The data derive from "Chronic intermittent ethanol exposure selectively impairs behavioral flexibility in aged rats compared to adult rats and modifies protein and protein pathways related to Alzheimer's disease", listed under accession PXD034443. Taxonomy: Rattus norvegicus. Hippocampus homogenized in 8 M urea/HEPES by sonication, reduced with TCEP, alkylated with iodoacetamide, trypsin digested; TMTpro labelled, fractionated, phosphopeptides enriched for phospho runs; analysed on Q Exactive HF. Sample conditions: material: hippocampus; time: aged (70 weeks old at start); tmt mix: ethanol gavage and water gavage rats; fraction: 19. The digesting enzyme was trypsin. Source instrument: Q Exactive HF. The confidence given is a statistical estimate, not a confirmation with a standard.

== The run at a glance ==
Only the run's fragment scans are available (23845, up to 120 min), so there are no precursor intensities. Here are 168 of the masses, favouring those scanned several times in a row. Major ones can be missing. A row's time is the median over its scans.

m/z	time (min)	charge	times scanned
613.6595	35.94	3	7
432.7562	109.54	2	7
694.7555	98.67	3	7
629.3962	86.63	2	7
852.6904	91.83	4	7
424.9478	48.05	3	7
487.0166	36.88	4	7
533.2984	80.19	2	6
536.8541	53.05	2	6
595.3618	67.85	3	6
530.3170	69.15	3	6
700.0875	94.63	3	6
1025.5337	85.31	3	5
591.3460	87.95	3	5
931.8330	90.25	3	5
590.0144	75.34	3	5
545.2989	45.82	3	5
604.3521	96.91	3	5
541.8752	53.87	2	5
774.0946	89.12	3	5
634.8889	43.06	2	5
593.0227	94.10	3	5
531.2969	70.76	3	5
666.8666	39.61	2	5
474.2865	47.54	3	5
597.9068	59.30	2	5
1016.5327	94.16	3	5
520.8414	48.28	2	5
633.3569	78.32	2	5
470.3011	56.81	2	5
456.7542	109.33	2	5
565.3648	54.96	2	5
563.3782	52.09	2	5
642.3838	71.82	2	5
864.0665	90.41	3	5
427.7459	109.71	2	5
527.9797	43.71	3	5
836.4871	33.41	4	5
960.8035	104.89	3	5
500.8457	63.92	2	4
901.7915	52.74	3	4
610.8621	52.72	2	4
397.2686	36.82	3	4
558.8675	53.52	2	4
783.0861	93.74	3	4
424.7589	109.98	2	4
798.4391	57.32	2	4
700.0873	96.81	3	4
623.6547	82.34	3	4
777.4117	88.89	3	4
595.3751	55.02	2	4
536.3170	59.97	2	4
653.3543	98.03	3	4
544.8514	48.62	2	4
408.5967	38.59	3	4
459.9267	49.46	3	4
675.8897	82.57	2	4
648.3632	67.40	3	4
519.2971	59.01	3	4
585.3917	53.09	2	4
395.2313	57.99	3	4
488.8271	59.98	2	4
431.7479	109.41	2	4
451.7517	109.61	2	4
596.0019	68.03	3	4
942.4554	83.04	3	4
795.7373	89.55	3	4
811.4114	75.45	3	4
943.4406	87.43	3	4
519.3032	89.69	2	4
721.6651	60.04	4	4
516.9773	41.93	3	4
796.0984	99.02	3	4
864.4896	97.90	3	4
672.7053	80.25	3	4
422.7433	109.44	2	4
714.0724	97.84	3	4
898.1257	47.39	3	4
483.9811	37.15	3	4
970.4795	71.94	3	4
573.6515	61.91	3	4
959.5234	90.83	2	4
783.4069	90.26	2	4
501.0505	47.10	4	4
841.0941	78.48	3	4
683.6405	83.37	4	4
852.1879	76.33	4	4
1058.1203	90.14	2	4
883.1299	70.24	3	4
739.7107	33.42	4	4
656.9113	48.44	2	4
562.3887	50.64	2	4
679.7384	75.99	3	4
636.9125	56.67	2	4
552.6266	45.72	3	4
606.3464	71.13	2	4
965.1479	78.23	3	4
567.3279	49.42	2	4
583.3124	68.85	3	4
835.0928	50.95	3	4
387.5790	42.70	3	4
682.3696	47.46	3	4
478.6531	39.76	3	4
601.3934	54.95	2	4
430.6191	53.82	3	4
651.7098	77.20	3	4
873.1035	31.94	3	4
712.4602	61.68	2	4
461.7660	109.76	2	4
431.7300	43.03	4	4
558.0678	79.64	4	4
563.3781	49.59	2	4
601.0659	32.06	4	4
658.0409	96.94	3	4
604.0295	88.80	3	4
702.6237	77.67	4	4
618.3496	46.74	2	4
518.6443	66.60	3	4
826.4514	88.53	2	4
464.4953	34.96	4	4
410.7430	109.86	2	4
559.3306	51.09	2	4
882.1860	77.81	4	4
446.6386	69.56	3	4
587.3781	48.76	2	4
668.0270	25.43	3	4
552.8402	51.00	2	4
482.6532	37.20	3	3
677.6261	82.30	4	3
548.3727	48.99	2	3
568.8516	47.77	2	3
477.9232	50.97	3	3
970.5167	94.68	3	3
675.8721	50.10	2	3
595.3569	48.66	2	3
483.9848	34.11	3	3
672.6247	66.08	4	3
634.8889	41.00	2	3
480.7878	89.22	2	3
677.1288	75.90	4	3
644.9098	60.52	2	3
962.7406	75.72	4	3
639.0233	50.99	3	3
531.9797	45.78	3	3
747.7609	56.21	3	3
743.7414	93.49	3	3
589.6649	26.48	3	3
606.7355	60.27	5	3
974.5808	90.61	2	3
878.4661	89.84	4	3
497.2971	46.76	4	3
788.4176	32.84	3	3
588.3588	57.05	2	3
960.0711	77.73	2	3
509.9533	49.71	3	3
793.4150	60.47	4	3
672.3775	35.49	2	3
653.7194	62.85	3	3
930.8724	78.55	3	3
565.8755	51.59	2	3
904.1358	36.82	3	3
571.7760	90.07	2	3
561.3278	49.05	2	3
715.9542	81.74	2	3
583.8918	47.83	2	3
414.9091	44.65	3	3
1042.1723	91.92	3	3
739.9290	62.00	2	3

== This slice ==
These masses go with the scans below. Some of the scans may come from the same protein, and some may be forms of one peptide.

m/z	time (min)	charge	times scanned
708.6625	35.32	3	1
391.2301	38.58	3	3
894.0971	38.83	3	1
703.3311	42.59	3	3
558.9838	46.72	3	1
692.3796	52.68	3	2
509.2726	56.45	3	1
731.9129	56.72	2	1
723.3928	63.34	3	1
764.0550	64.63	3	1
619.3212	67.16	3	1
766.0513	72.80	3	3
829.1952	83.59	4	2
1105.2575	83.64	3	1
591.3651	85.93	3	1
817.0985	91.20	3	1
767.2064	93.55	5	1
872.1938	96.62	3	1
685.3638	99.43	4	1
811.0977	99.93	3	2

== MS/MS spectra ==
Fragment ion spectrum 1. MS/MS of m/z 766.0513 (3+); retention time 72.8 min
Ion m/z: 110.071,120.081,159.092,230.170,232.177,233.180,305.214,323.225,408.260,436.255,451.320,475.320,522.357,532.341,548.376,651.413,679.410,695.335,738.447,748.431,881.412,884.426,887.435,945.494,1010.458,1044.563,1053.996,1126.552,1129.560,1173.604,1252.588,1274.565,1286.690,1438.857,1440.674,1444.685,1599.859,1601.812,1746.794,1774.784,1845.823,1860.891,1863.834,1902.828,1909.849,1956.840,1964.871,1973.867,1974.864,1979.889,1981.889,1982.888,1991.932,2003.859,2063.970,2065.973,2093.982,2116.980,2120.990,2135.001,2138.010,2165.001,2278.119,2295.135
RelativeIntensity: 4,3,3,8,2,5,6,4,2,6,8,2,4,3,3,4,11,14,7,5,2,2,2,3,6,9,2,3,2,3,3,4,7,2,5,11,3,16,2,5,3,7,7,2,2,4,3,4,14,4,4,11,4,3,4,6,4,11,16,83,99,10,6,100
Putative IDs: no confident match

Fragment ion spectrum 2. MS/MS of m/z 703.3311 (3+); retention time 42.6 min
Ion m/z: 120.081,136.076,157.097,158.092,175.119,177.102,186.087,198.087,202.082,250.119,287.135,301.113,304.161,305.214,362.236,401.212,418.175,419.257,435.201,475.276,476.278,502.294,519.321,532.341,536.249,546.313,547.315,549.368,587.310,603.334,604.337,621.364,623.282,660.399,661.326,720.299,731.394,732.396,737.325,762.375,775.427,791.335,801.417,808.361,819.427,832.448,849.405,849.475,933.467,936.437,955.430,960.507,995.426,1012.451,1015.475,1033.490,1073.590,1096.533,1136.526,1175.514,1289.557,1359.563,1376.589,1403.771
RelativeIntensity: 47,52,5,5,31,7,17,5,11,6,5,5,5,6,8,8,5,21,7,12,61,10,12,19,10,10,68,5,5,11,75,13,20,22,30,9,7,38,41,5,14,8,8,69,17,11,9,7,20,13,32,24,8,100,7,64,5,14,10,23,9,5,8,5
Putative IDs:
- (+304.21)-GNAGQSNYGFANSTMER (confident, 99%)
Assigned peaks:
- 120.08: immonium F
- 136.08: immonium Y
- 158.09: y1-NH3
- 175.12: y1
- 186.09: int. NA
- 202.08: int. SN
- 287.14: y2-NH3
- 304.16: y2
- 305.21: cleaved tag
- 362.24: b1
- 418.18: y3-NH3
- 435.20: y3
- 476.28: b2
- 519.32: a3
- 536.25: y4
- 547.32: b3
- 587.31: b4-NH3
- 604.34: b4
- 623.28: y5
- 720.30: y6-NH3
- 732.40: b5
- 737.33: y6
- 791.34: y7-NH3
- 801.42: b6-H2O
- 808.36: y7
- 819.43: b6
- 933.47: b7
- 955.43: y8
- 995.43: y9-NH3
- 1012.45: y9
- 1096.53: b8
- 1136.53: b9-NH3
- 1175.51: y10
- 1289.56: y11
- 1359.56: y12-NH3
- 1376.59: y12

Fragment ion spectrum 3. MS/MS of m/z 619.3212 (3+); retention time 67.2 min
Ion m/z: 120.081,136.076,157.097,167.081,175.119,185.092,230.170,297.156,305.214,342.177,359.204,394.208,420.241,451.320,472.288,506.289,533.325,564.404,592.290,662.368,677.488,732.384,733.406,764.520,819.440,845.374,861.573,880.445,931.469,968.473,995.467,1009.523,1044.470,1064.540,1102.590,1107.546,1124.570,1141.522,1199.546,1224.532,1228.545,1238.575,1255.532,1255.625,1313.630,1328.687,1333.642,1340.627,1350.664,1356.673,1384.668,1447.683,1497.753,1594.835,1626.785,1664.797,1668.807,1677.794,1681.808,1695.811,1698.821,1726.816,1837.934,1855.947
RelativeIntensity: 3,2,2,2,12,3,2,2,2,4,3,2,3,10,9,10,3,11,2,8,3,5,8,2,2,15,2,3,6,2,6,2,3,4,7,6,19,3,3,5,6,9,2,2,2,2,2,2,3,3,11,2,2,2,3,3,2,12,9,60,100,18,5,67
Putative IDs:
- (+304.21)-SNPEPSVAFELPSR, carrying a sodium ion in place of a proton (+21.982 Da) at an undetermined site (fairly confident, 90%)
Assigned peaks:
- 120.08: immonium F
- 175.12: y1
- 305.21: cleaved tag
- 342.18: y3-NH3
- 359.20: y3
- 472.29: y4
- 506.29: b2
- 819.44: y7
- 1102.59: y10
- 1255.63: b9
- 1333.64: y12-NH3
- 1350.66: y12
- 1356.67: a10
- 1384.67: b10
- 1447.68: y13-NH3
- 1497.75: b11
- 1664.80: b13-NH3
- 1855.95: prec

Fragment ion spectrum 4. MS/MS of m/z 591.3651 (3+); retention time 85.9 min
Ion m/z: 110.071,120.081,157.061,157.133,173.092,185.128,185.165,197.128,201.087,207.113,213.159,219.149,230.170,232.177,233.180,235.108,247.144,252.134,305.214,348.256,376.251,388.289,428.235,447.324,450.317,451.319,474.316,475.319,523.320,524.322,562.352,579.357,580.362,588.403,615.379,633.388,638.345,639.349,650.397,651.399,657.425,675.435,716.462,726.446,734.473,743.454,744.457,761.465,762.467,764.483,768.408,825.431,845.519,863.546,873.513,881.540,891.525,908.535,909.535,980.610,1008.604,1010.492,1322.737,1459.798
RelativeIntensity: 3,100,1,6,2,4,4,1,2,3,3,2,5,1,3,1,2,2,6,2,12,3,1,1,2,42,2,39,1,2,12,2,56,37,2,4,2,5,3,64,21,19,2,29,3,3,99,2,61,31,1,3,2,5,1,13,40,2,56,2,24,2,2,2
Putative IDs:
- (+304.21)-AVLSSFVLAEK(+304.21) (confident, 99%)
Assigned peaks:
- 120.08: immonium F
- 157.13: int. LA-CO
- 173.09: int. AE-CO
- 185.13: int. LA
- 185.17: int. VL-CO
- 201.09: int. AE
- 207.11: int. SF-CO
- 213.16: int. VL
- 219.15: int. FV-CO
- 235.11: int. SF
- 247.14: int. FV
- 305.21: cleaved tag
- 348.26: a1
- 376.25: b1
- 447.32: a2
- 451.32: y1
- 475.32: b2
- 562.35: y2-H2O
- 580.36: y2
- 588.40: b3
- 633.39: y3-H2O
- 651.40: y3
- 657.43: b4-H2O
- 675.44: b4
- 734.47: a5
- 744.46: b5-H2O
- 762.47: b5
- 764.48: y4
- 863.55: y5
- 881.54: a6
- 891.53: b6-H2O
- 909.54: b6
- 980.61: a7
- 1008.60: b7

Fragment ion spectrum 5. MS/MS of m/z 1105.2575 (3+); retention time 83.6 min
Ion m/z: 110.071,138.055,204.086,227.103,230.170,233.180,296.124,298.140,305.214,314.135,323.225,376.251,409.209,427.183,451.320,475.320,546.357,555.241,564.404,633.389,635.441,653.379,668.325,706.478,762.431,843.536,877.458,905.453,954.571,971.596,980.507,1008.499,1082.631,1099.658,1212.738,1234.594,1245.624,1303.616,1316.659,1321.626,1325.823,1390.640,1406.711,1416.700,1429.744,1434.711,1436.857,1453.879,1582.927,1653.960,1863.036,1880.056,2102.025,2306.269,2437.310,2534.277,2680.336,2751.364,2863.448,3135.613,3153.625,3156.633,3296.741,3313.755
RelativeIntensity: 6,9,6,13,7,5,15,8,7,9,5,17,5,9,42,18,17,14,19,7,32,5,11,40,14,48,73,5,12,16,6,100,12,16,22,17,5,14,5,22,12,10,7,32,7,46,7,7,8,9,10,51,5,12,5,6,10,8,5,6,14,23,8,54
Putative IDs:
- (+304.21)-AVASEDMPESLPEAEQLLQQHAAIK(+304.21) (confident, 99%)
Assigned peaks:
- 110.07: immonium H
- 227.10: int. PE
- 296.12: int. PES-H2O
- 298.14: int. PEA
- 305.21: cleaved tag
- 314.14: int. PES
- 376.25: b1
- 427.18: int. PEAE
- 451.32: y1
- 475.32: b2
- 546.36: b3
- 555.24: int. PEAEQ
- 564.40: y2
- 633.39: b4
- 635.44: y3
- 668.33: int. PEAEQL
- 706.48: y4
- 762.43: b5
- 843.54: y5
- 877.46: b6
- 954.57: y6-NH3
- 971.60: y6
- 980.51: a7
- 1008.50: b7
- 1082.63: y7-NH3
- 1099.66: y7
- 1212.74: y8
- 1234.59: b9
- 1303.62: b10-H2O
- 1321.63: b10
- 1325.82: y9
- 1406.71: a11
- 1416.70: b11-H2O
- 1434.71: b11
- 1436.86: y10-NH3
- 1453.88: y10
- 1582.93: y11
- 1653.96: y12
- 1863.04: y14-NH3
- 1880.06: y14
- 2102.03: b17
- 2306.27: y18
- 2437.31: y19
- 2751.36: y22-NH3
- 2863.45: b24
- 3313.76: prec

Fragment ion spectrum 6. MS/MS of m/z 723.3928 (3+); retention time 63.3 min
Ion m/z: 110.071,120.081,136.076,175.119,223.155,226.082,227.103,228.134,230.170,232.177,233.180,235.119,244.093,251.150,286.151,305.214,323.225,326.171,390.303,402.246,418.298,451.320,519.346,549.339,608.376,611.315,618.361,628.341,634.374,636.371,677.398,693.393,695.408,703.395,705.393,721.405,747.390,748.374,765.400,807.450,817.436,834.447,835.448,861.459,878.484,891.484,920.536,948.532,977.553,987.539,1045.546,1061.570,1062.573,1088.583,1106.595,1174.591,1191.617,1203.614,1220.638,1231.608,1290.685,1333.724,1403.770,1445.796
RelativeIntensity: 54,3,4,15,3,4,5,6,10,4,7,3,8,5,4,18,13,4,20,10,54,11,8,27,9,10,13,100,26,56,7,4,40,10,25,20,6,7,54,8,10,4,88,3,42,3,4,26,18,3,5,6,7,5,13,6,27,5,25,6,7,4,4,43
Putative IDs:
- (+304.21)-ITDSNINEVLHPEVQR (confident, 99%)
Assigned peaks:
- 110.07: immonium H
- 175.12: y1
- 223.16: int. LH-CO
- 226.08: int. NE-H2O
- 227.10: int. PE
- 228.13: int. NI
- 235.12: int. HP
- 244.09: int. NE
- 251.15: int. LH
- 286.15: y2-NH3
- 305.21: cleaved tag
- 326.17: int. PEV
- 390.30: a1
- 402.25: y3
- 418.30: b1
- 519.35: b2
- 611.32: y5-NH3
- 628.34: y5
- 634.37: b3
- 703.40: b4-H2O
- 721.41: b4
- 747.39: y6-H2O
- 748.37: y6-NH3
- 765.40: y6
- 807.45: a5
- 817.44: b5-H2O
- 835.45: b5
- 861.46: y7-NH3
- 878.48: y7
- 920.54: a6
- 948.53: b6
- 977.55: y8
- 1045.55: b7-NH3
- 1062.57: b7
- 1088.58: y9-H2O
- 1106.60: y9
- 1174.59: b8-NH3
- 1191.62: b8
- 1203.61: y10-NH3
- 1220.64: y10
- 1290.69: b9
- 1333.72: y11
- 1403.77: b10

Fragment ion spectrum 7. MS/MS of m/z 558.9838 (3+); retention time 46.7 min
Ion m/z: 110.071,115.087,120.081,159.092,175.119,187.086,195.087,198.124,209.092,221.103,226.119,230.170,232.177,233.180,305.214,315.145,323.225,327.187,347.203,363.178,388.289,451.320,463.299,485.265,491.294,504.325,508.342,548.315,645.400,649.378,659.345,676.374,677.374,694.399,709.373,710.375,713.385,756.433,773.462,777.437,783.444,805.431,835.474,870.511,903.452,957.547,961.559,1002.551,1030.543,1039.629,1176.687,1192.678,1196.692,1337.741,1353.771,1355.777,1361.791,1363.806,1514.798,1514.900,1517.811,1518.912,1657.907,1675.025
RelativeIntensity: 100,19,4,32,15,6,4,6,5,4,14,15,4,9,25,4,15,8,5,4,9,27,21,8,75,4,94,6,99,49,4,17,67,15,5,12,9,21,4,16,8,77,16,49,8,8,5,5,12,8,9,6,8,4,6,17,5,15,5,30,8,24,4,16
Putative IDs:
- (+304.21)-WWQPQHGK(+304.21) (confident, 99%)
Assigned peaks:
- 110.07: immonium H
- 159.09: immonium W
- 195.09: int. HG
- 198.12: int. QP-CO
- 226.12: int. QP
- 305.21: cleaved tag
- 315.15: int. WQ
- 363.18: int. PQH
- 451.32: y1
- 463.30: a1
- 491.29: b1
- 508.34: y2
- 645.40: y3
- 649.38: a2
- 677.37: b2
- 756.43: y4-NH3
- 773.46: y4
- 777.44: a3
- 805.43: b3
- 870.51: y5
- 1002.55: a5
- 1030.54: b5

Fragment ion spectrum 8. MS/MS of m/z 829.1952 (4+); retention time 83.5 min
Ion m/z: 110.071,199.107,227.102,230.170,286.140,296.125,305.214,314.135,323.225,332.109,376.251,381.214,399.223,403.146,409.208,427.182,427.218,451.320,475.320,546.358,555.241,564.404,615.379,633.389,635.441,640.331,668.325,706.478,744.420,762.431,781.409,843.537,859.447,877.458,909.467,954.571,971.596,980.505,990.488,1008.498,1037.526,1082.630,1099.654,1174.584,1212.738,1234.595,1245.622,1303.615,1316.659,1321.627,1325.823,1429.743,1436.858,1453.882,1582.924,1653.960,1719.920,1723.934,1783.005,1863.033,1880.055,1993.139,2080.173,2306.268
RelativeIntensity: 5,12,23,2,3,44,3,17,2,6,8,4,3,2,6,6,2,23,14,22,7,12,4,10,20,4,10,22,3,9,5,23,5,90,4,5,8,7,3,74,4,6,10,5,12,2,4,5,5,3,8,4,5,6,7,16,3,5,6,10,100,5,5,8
Same neutral mass as scan 5, at another charge and at about the same time. Shared peaks include that scan's y7, y8, y9, y10, y11, y12, y14 and y18.
Putative IDs:
- (+304.21)-AVASEDMPESLPEAEQLLQQHAAIK(+304.21) (confident, 99%)
Assigned peaks:
- 110.07: immonium H
- 199.11: int. PE-CO
- 227.10: int. PE
- 296.13: int. PES-H2O
- 305.21: cleaved tag
- 314.14: int. PES
- 332.11: int. SED
- 376.25: b1
- 403.15: int. ASED
- 427.18: int. PEAE
- 427.22: int. PESL
- 451.32: y1
- 475.32: b2
- 546.36: b3
- 555.24: int. PEAEQ
- 564.40: y2
- 615.38: b4-H2O
- 633.39: b4
- 635.44: y3
- 668.33: int. PEAEQL
- 706.48: y4
- 744.42: b5-H2O
- 762.43: b5
- 843.54: y5
- 859.45: b6-H2O
- 877.46: b6
- 954.57: y6-NH3
- 971.60: y6
- 980.51: a7
- 990.49: b7-H2O
- 1008.50: b7
- 1082.63: y7-NH3
- 1099.65: y7
- 1212.74: y8
- 1234.60: b9
- 1303.62: b10-H2O
- 1321.63: b10
- 1325.82: y9
- 1436.86: y10-NH3
- 1453.88: y10
- 1582.92: y11
- 1653.96: y12
- 1783.01: y13
- 1863.03: y14-NH3
- 1880.06: y14
- 1993.14: y15
- 2080.17: y16
- 2306.27: y18

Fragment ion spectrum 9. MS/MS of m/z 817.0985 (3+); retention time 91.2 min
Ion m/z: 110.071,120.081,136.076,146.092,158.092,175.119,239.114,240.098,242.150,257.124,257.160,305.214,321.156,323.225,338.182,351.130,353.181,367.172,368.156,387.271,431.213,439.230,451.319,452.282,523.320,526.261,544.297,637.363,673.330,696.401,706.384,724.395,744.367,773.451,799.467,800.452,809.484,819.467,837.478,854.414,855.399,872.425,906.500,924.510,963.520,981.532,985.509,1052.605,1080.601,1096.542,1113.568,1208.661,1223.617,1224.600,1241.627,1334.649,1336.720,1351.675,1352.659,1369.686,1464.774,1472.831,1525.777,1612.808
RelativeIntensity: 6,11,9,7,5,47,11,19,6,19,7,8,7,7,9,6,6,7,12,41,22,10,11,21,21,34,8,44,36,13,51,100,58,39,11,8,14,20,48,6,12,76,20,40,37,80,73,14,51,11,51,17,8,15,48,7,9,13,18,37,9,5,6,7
Putative IDs:
- (+304.21)-FANSLSGVQQQLQAFSTYR (confident, 99%)
Assigned peaks:
- 120.08: immonium F
- 136.08: immonium Y
- 158.09: y1-NH3
- 175.12: y1
- 242.15: int. QL
- 257.12: int. QQ
- 305.21: cleaved tag
- 321.16: y2-NH3
- 338.18: y2
- 439.23: y3
- 452.28: b1
- 523.32: b2
- 526.26: y4
- 637.36: b3
- 673.33: y5
- 696.40: a4
- 706.38: b4-H2O
- 724.40: b4
- 744.37: y6
- 809.48: a5
- 819.47: b5-H2O
- 837.48: b5
- 854.41: y7-H2O
- 855.40: y7-NH3
- 872.43: y7
- 906.50: b6-H2O
- 924.51: b6
- 963.52: b7-H2O
- 981.53: b7
- 985.51: y8
- 1052.61: a8
- 1080.60: b8
- 1096.54: y9-NH3
- 1113.57: y9
- 1208.66: b9
- 1223.62: y10-H2O
- 1224.60: y10-NH3
- 1241.63: y10
- 1336.72: b10
- 1351.68: y11-H2O
- 1352.66: y11-NH3
- 1369.69: y11
- 1464.77: b11
- 1525.78: y13
- 1612.81: y14

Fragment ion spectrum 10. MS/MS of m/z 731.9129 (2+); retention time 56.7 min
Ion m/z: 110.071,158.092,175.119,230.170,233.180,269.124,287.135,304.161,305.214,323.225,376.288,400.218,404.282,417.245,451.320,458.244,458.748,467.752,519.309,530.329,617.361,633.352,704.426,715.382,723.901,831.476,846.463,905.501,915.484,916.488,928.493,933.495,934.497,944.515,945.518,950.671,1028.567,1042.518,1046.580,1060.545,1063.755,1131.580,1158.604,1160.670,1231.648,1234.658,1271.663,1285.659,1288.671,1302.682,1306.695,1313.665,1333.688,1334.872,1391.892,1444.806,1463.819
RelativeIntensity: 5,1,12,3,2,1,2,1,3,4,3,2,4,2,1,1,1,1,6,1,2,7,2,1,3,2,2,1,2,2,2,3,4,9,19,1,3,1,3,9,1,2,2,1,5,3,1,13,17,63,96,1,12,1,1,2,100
Putative IDs:
- (+304.21)-VDNVNSIIER (confident, 99%)
Assigned peaks:
- 158.09: y1-NH3
- 175.12: y1
- 287.14: y2-NH3
- 304.16: y2
- 305.21: cleaved tag
- 376.29: a1
- 400.22: y3-NH3
- 404.28: b1
- 417.25: y3
- 519.31: b2
- 530.33: y4
- 617.36: y5
- 633.35: b3
- 846.46: b5
- 905.50: a6
- 915.48: b6-H2O
- 933.50: b6
- 944.52: y8
- 1028.57: b7-H2O
- 1042.52: y9-NH3
- 1046.58: b7

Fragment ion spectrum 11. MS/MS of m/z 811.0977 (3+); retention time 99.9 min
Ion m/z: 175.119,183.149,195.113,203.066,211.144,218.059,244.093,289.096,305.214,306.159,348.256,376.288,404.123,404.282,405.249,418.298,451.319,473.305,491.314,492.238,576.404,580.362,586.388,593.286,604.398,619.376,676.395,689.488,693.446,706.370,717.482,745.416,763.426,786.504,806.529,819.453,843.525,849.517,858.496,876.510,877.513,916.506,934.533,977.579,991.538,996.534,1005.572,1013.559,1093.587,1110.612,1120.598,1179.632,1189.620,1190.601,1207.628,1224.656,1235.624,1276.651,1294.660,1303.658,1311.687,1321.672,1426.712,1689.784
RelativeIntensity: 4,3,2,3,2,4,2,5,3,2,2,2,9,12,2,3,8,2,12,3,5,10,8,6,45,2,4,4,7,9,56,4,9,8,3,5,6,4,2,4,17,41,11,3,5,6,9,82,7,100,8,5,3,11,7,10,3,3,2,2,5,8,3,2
Putative IDs:
- (+304.21)-VSLLC(+57.02)GADSNPPPLLTWMR (confident, 99%)
Assigned peaks:
- 175.12: y1
- 183.15: int. PL-CO
- 195.11: int. PP
- 203.07: int. DS
- 211.14: int. PL
- 218.06: int. C(+57.02)G
- 244.09: int. GAD
- 289.10: int. C(+57.02)GA
- 305.21: cleaved tag
- 306.16: y2
- 376.29: a1
- 404.12: int. C(+57.02)GAD
- 404.28: b1
- 405.25: int. PPPL
- 473.31: b2-H2O
- 491.31: b2
- 492.24: y3
- 576.40: a3
- 586.39: b3-H2O
- 593.29: y4
- 604.40: b3
- 689.49: a4
- 706.37: y5
- 717.48: b4
- 819.45: y6
- 849.52: a5
- 877.51: b5
- 916.51: y7
- 934.53: b6
- 977.58: a7
- 996.53: y8-NH3
- 1005.57: b7
- 1013.56: y8
- 1093.59: y9-NH3
- 1110.61: y9
- 1120.60: b8
- 1179.63: a9
- 1189.62: b9-H2O
- 1207.63: b9
- 1224.66: y10
- 1294.66: y11-NH3
- 1303.66: b10-H2O
- 1311.69: y11
- 1321.67: b10
- 1426.71: y12

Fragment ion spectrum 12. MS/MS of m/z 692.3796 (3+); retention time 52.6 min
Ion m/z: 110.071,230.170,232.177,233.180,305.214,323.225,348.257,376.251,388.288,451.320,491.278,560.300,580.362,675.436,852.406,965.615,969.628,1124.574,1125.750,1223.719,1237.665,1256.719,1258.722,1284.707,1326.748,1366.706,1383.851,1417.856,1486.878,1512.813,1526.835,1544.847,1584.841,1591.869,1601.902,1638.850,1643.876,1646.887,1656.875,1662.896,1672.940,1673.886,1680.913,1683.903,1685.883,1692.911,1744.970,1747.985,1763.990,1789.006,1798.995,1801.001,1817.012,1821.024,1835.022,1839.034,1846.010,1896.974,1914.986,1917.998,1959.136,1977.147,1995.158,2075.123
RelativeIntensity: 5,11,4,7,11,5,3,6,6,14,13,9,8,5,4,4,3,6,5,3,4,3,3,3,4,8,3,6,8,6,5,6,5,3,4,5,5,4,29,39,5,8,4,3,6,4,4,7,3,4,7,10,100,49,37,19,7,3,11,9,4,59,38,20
Putative IDs:
- (+304.21)-ADS(+79.97)YEK(+304.21)LEK(+304.21) (fairly confident, 90%)
Assigned peaks:
- 305.21: cleaved tag
- 348.26: a1
- 376.25: b1
- 451.32: y1
- 491.28: b2
- 560.30: b3-H3PO4
- 580.36: y2
- 675.44: y3-H2O
- 852.41: b5-H3PO4
- 1125.75: y4
- 1284.71: b6-H3PO4
- 1417.86: y6
- 1486.88: y7-H3PO4
- 1526.84: b8-H3PO4
- 1584.84: y7
- 1601.90: y8-H3PO4
- 2075.12: prec

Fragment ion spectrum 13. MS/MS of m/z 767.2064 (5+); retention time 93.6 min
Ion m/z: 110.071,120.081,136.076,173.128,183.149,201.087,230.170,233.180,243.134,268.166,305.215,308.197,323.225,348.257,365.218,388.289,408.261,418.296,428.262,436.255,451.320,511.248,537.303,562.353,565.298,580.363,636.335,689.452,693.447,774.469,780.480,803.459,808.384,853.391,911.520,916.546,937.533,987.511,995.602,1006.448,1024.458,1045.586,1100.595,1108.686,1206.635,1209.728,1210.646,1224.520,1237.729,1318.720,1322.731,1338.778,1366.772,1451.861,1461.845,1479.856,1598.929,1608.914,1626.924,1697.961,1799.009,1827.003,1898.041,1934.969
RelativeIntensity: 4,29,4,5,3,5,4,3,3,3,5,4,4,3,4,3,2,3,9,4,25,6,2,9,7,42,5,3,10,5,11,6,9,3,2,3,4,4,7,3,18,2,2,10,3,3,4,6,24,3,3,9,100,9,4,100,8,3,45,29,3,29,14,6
Putative IDs:
- (+304.21)-K(+304.21)EELEELFAEAPPLGAEAGDTDMSIEK(+304.21) (confident, 99%)
Assigned peaks:
- 120.08: immonium F
- 201.09: int. AE
- 243.13: int. EL
- 268.17: int. PLG
- 305.22: cleaved tag
- 308.20: int. PPL
- 365.22: int. PPLG
- 436.26: int. PPLGA
- 451.32: y1
- 562.35: y2-H2O
- 565.30: int. PPLGAE
- 580.36: y2
- 693.45: y3
- 780.48: y4
- 911.52: y5
- 995.60: b3
- 1108.69: b4
- 1209.73: a5
- 1237.73: b5
- 1338.78: a6
- 1366.77: b6
- 1451.86: a7
- 1461.85: b7-H2O
- 1479.86: b7
- 1598.93: a8
- 1608.91: b8-H2O
- 1626.92: b8
- 1697.96: b9
- 1799.01: a10
- 1827.00: b10
- 1898.04: b11
- 1934.97: y16

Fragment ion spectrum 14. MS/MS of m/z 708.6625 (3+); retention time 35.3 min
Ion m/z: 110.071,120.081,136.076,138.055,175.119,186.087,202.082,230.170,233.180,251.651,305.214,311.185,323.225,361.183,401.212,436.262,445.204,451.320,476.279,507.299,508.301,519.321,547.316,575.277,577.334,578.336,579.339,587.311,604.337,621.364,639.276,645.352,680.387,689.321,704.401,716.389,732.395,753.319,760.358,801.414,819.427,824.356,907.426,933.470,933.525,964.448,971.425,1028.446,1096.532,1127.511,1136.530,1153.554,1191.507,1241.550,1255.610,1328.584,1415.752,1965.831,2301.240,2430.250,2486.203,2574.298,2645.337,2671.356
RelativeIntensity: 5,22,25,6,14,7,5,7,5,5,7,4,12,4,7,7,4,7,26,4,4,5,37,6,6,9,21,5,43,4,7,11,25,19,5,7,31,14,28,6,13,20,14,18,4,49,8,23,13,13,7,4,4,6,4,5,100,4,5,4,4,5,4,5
Relative to scan 2, the neutral mass is about 15.99 Da heavier. Recurring here: that scan's b2, b3, b4, b5, b6, b7, b8 and y1. Moved by the same mass: that scan's y5 to 639.28, y6 to 753.32, y7 to 824.36, y8 to 971.43, y9 to 1028.45.
Putative IDs:
- (+304.21)-GNAGQSNYGFANSTM(+15.99)ER (confident, 99%)
Assigned peaks:
- 120.08: immonium F
- 136.08: immonium Y
- 175.12: y1
- 186.09: int. NA
- 202.08: int. SN
- 305.21: cleaved tag
- 476.28: b2
- 519.32: a3
- 547.32: b3
- 575.28: y5-CH4SO
- 587.31: b4-NH3
- 604.34: b4
- 639.28: y5
- 689.32: y6-CH4SO
- 704.40: a5
- 732.40: b5
- 753.32: y6
- 760.36: y7-CH4SO
- 801.41: b6-H2O
- 819.43: b6
- 824.36: y7
- 907.43: y8-CH4SO
- 933.47: b7
- 964.45: y9-CH4SO
- 971.43: y8
- 1028.45: y9
- 1096.53: b8
- 1127.51: y10-CH4SO
- 1136.53: b9-NH3
- 1153.55: b9
- 1191.51: y10
- 1241.55: y11-CH4SO
- 1328.58: y12-CH4SO

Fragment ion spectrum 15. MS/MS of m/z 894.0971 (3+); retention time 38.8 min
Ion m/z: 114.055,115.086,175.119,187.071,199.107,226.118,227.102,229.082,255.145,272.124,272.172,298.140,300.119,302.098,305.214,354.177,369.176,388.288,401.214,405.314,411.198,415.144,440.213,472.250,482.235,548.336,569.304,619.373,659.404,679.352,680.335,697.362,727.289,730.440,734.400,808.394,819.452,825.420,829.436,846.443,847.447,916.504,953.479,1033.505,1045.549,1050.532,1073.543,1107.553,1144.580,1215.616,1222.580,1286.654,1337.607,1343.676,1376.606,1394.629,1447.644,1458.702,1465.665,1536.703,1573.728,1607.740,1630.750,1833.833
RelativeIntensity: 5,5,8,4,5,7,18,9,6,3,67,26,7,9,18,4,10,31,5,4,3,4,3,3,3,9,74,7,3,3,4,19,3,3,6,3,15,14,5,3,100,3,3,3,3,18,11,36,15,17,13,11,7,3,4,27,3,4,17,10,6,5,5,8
Putative IDs:
- (+42.01)-ADADK(+304.21)PEAAAGDDGPQQQPAEPR (confident, 99%)
Assigned peaks:
- 114.06: b1
- 175.12: y1
- 187.07: int. DA
- 199.11: int. PE-CO
- 226.12: int. PQ
- 227.10: int. PE
- 229.08: b2
- 255.15: y2-NH3
- 272.12: a3
- 272.17: y2
- 298.14: int. PEA
- 300.12: b3
- 302.10: int. DAD
- 305.21: cleaved tag
- 354.18: int. PQQ
- 369.18: int. PEAA
- 401.21: y3
- 411.20: int. GPQQ
- 415.14: b4
- 440.21: int. PEAAA
- 472.25: y4
- 482.24: int. PQQQ
- 548.34: int. DK(+304.21)
- 569.30: y5
- 619.37: int. ADK(+304.21)
- 659.40: int. K(+304.21)PE
- 679.35: y6-H2O
- 680.34: y6-NH3
- 697.36: y6
- 730.44: int. K(+304.21)PEA
- 734.40: int. DADK(+304.21)
- 808.39: y7-NH3
- 819.45: a5
- 825.42: y7
- 829.44: b5-H2O
- 847.45: b5
- 953.48: y8
- 1033.51: y9-NH3
- 1045.55: a7
- 1050.53: y9
- 1073.54: b7
- 1107.55: y10
- 1144.58: b8
- 1215.62: b9
- 1222.58: y11
- 1286.65: b10
- 1337.61: y12
- 1343.68: b11
- 1376.61: y13-H2O
- 1394.63: y13
- 1447.64: y14-H2O
- 1458.70: b12
- 1465.67: y14
- 1536.70: y15
- 1573.73: b13
- 1607.74: y16
- 1630.75: b14
- 1833.83: y18

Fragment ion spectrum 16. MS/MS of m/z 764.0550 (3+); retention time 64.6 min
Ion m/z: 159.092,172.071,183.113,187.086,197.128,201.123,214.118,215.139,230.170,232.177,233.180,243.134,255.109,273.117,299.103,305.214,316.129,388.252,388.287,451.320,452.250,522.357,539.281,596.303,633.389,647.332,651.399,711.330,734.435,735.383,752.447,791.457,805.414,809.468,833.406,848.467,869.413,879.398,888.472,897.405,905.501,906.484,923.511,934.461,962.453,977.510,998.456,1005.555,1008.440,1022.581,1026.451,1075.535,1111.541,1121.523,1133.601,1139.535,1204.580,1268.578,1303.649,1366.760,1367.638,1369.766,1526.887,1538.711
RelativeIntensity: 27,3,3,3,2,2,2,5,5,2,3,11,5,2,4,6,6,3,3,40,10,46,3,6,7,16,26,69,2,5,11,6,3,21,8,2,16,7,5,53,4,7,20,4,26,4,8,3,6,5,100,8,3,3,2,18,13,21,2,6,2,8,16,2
Putative IDs:
- (+304.21)-M(+15.99)SGDWELEVNGTEAK(+304.21) (confident, 99%)
Assigned peaks:
- 159.09: immonium W
- 172.07: int. NG
- 214.12: int. VN
- 215.14: int. EL-CO
- 243.13: int. EL
- 255.11: int. NGT-H2O
- 273.12: int. NGT
- 305.21: cleaved tag
- 316.13: int. WE
- 451.32: y1
- 452.25: b1
- 522.36: y2
- 539.28: b2
- 596.30: b3
- 633.39: y3-H2O
- 647.33: b4-CH4SO
- 651.40: y3
- 711.33: b4
- 734.44: y4-H2O
- 752.45: y4
- 791.46: y5-H2O
- 809.47: y5
- 833.41: b5-CH4SO
- 869.41: a5
- 879.40: b5-H2O
- 897.41: b5
- 905.50: y6-H2O
- 906.48: y6-NH3
- 923.51: y6
- 962.45: b6-CH4SO
- 998.46: a6
- 1005.56: y7-NH3
- 1008.44: b6-H2O
- 1022.58: y7
- 1026.45: b6
- 1075.54: b7-CH4SO
- 1111.54: a7
- 1121.52: b7-H2O
- 1133.60: y8-H2O
- 1139.54: b7
- 1204.58: b8-CH4SO
- 1268.58: b8
- 1303.65: b9-CH4SO
- 1367.64: b9
- 1538.71: b11

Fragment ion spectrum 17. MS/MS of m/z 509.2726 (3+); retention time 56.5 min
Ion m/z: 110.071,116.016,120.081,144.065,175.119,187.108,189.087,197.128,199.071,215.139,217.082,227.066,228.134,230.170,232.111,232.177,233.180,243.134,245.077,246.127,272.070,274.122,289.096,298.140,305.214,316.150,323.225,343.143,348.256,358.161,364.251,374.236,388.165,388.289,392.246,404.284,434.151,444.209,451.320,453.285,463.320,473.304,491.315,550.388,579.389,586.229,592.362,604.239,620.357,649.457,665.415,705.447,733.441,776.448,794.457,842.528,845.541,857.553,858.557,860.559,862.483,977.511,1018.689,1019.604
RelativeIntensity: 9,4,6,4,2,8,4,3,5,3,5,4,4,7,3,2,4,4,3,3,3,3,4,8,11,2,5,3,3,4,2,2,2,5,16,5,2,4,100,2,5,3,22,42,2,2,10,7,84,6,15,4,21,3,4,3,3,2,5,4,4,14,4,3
Putative IDs:
- DTVQC(+57.02)LC(+57.02)VVK(+304.21) (confident, 99%)
Assigned peaks:
- 189.09: a2
- 199.07: b2-H2O
- 217.08: b2
- 298.14: b3-H2O
- 305.21: cleaved tag
- 316.15: b3
- 388.17: int. VQC(+57.02)
- 434.15: int. C(+57.02)LC(+57.02)
- 444.21: b4
- 451.32: y1
- 550.39: y2
- 586.23: b5-H2O
- 604.24: b5
- 649.46: y3

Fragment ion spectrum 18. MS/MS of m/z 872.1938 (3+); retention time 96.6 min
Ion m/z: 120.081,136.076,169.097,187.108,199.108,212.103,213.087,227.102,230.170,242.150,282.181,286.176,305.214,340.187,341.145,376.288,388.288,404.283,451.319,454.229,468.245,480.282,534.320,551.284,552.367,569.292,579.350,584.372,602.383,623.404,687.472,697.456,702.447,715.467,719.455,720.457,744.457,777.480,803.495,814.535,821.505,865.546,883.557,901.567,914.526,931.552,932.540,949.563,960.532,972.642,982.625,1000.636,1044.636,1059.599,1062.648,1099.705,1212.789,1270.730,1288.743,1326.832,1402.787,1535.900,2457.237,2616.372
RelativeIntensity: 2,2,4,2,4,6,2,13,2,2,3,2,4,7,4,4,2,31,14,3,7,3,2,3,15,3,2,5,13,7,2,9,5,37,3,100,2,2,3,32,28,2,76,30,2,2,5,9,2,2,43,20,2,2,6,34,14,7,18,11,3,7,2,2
Putative IDs:
- (+304.21)-VPTLVSVVINPELQTPATK(+304.21) (confident, 99%)
Assigned peaks:
- 169.10: int. PA
- 187.11: int. VS
- 199.11: int. PT
- 212.10: int. NP
- 227.10: int. PE
- 242.15: int. LQ
- 286.18: int. VSV
- 305.21: cleaved tag
- 340.19: int. PEL
- 341.15: int. NPE
- 376.29: a1
- 404.28: b1
- 451.32: y1
- 454.23: int. INPE
- 468.25: int. PELQ
- 552.37: y2
- 569.29: int. PELQT
- 584.37: b3-H2O
- 602.38: b3
- 623.40: y3
- 687.47: a4
- 697.46: b4-H2O
- 702.45: y4-H2O
- 715.47: b4
- 720.46: y4
- 803.50: y5-H2O
- 814.54: b5
- 821.51: y5
- 883.56: b6-H2O
- 901.57: b6
- 931.55: y6-H2O
- 932.54: y6-NH3
- 949.56: y6
- 972.64: a7
- 982.63: b7-H2O
- 1000.64: b7
- 1044.64: y7-H2O
- 1062.65: y7
- 1099.71: b8
- 1212.79: b9
- 1270.73: y9-H2O
- 1288.74: y9
- 1326.83: b10
- 1402.79: y10
- 1535.90: b12-NH3

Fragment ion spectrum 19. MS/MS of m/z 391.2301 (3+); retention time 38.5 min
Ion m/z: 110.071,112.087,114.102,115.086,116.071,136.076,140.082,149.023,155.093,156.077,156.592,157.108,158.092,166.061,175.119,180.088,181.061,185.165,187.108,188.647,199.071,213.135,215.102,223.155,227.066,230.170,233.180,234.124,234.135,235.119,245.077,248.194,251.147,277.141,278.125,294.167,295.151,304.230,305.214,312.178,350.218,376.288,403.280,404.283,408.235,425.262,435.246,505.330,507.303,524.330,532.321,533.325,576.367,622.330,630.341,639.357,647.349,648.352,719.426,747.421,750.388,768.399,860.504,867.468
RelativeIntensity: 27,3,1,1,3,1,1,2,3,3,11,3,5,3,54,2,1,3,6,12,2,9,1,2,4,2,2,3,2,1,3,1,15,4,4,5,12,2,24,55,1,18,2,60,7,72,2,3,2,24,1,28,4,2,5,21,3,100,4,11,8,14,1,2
Putative IDs:
- (+304.21)-VEDVLHR (confident, 99%)
Assigned peaks:
- 110.07: immonium H
- 112.09: immonium R-NH3
- 156.59: y2(2+)
- 157.11: y1-H2O
- 158.09: y1-NH3
- 175.12: y1
- 187.11: int. DV-CO
- 213.14: y3(2+)
- 215.10: int. DV
- 227.07: int. ED-H2O
- 245.08: int. ED
- 294.17: y2-H2O
- 295.15: y2-NH3
- 305.21: cleaved tag
- 312.18: y2
- 350.22: int. VLH
- 376.29: a1
- 404.28: b1
- 408.24: y3-NH3
- 425.26: y3
- 505.33: a2
- 507.30: y4-NH3
- 524.33: y4
- 533.33: b2
- 622.33: y5-NH3
- 630.34: b3-H2O
- 639.36: y5
- 648.35: b3
- 719.43: a4
- 747.42: b4
- 750.39: y6-H2O
- 768.40: y6
- 860.50: b5

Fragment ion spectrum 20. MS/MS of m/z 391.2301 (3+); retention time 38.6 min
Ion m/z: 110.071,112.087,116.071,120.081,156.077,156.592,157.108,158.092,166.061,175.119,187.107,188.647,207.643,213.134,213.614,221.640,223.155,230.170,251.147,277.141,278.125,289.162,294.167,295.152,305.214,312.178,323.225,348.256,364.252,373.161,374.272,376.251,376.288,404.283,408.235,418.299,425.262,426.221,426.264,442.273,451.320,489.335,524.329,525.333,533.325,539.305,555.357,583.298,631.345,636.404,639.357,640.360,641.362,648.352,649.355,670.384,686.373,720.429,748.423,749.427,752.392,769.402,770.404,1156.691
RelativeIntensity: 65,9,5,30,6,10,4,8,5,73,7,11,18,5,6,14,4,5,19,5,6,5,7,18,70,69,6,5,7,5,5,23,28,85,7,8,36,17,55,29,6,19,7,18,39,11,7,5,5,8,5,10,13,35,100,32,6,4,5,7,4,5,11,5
The same precursor as scan 19 and at about the same time. Recurring here: that scan's b3, y1, y2, y2(2+), y3, y3(2+), y4 and y5.
Putative IDs:
- (+304.21)-VEDVLHR (confident, 99%)
Assigned peaks:
- 110.07: immonium H
- 112.09: immonium R-NH3
- 156.59: y2(2+)
- 157.11: y1-H2O
- 158.09: y1-NH3
- 175.12: y1
- 213.13: y3(2+)
- 294.17: y2-H2O
- 295.15: y2-NH3
- 305.21: cleaved tag
- 312.18: y2
- 376.29: a1
- 404.28: b1
- 408.24: y3-NH3
- 425.26: y3
- 524.33: y4
- 533.33: b2
- 639.36: y5
- 648.35: b3

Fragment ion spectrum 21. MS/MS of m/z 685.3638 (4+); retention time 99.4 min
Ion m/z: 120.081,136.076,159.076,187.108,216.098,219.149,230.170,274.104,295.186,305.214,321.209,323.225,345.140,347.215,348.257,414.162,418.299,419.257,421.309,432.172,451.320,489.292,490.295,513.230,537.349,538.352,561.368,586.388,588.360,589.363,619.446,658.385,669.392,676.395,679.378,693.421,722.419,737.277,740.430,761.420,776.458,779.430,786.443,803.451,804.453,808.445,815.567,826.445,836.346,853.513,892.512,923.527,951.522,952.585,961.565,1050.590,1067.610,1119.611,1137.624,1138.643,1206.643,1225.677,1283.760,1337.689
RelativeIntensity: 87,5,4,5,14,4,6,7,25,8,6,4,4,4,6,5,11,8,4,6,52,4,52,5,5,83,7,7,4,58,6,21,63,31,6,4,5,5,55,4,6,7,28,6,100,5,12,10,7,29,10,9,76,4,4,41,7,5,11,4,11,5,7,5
Putative IDs:
- (+304.21)-NAVSQFVSSMSASADVLAMSK(+304.21) (confident, 99%)
Assigned peaks:
- 120.08: immonium F
- 159.08: int. SA
- 187.11: int. VS
- 216.10: int. SQ
- 274.10: int. SAD
- 305.21: cleaved tag
- 345.14: int. ASAD
- 419.26: b1
- 451.32: y1
- 490.30: b2
- 538.35: y2
- 561.37: a3
- 589.36: b3
- 658.39: b4-H2O
- 669.39: y3
- 676.40: b4
- 722.42: y4-H2O
- 740.43: y4
- 776.46: a5
- 786.44: b5-H2O
- 804.45: b5
- 853.51: y5
- 923.53: a6
- 951.52: b6
- 952.59: y6
- 1050.59: b7
- 1067.61: y7
- 1119.61: b8-H2O
- 1137.62: b8
- 1138.64: y8
- 1206.64: b9-H2O
- 1225.68: y9
- 1337.69: b10-H2O

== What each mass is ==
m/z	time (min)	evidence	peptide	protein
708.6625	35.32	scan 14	(+304.21)-GNAGQSNYGFANSTM(+15.99)ER	Fasn
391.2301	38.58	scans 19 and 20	(+304.21)-VEDVLHR	Spectrin beta chain (A6HCB4)
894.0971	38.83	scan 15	(+42.01)-ADADK(+304.21)PEAAAGDDGPQQQPAEPR	Myef2
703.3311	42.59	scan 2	(+304.21)-GNAGQSNYGFANSTMER	Fasn
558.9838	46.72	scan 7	(+304.21)-WWQPQHGK(+304.21)	Reln
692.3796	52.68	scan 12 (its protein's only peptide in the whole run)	(+304.21)-ADS(+79.97)YEK(+304.21)LEK(+304.21)	Cdk14 (rests on one peptide)
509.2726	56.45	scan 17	DTVQC(+57.02)LC(+57.02)VVK(+304.21)	Mag
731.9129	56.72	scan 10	(+304.21)-VDNVNSIIER	Spectrin beta chain (A6HCB4)
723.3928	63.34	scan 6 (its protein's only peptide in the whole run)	(+304.21)-ITDSNINEVLHPEVQR	Amn1 (rests on one peptide)
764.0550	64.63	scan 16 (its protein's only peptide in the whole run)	(+304.21)-M(+15.99)SGDWELEVNGTEAK(+304.21)	C1qbp (rests on one peptide)
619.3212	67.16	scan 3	(+304.21)-SNPEPSVAFELPSR plus a sodium ion in place of a proton (+21.982 Da), site not determined	Mag
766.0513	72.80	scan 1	no label	-
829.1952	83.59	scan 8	(+304.21)-AVASEDMPESLPEAEQLLQQHAAIK(+304.21)	Spectrin beta chain (A6HCB4)
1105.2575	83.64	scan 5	(+304.21)-AVASEDMPESLPEAEQLLQQHAAIK(+304.21)	Spectrin beta chain (A6HCB4)
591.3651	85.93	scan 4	(+304.21)-AVLSSFVLAEK(+304.21)	Fasn
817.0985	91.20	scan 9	(+304.21)-FANSLSGVQQQLQAFSTYR	Spectrin beta chain (A6HCB4)
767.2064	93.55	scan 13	(+304.21)-K(+304.21)EELEELFAEAPPLGAEAGDTDMSIEK(+304.21)	Spectrin beta chain (A6HCB4)
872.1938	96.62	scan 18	(+304.21)-VPTLVSVVINPELQTPATK(+304.21)	Reln
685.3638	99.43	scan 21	(+304.21)-NAVSQFVSSMSASADVLAMSK(+304.21)	Uqcrfs1
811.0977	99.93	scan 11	(+304.21)-VSLLC(+57.02)GADSNPPPLLTWMR	Mag

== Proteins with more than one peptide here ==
- Scans 2, 4 and 14: 2 peptides of Fatty acid synthase (Fasn, P12785). These scans cover residues 2021-2037 and 2098-2108 of its 2505 residues.
- Scans 3, 11 and 17: 3 peptides of Myelin-associated glycoprotein (Mag, P07722). These scans cover residues 257-275 and 426-449 of its 626 residues.
- Scans 5, 8, 9, 10, 13, 19 and 20: 5 peptides of Spectrin beta chain (LOC314251, A6HCB4). These scans cover residues 330-348, 1083-1107, 1442-1468, 1544-1550 and 1757-1766 of its 2347 residues.
- Scans 7 and 18: 2 peptides of Reelin (Reln, P58751). These scans cover residues 521-539 and 1579-1586 of its 3462 residues.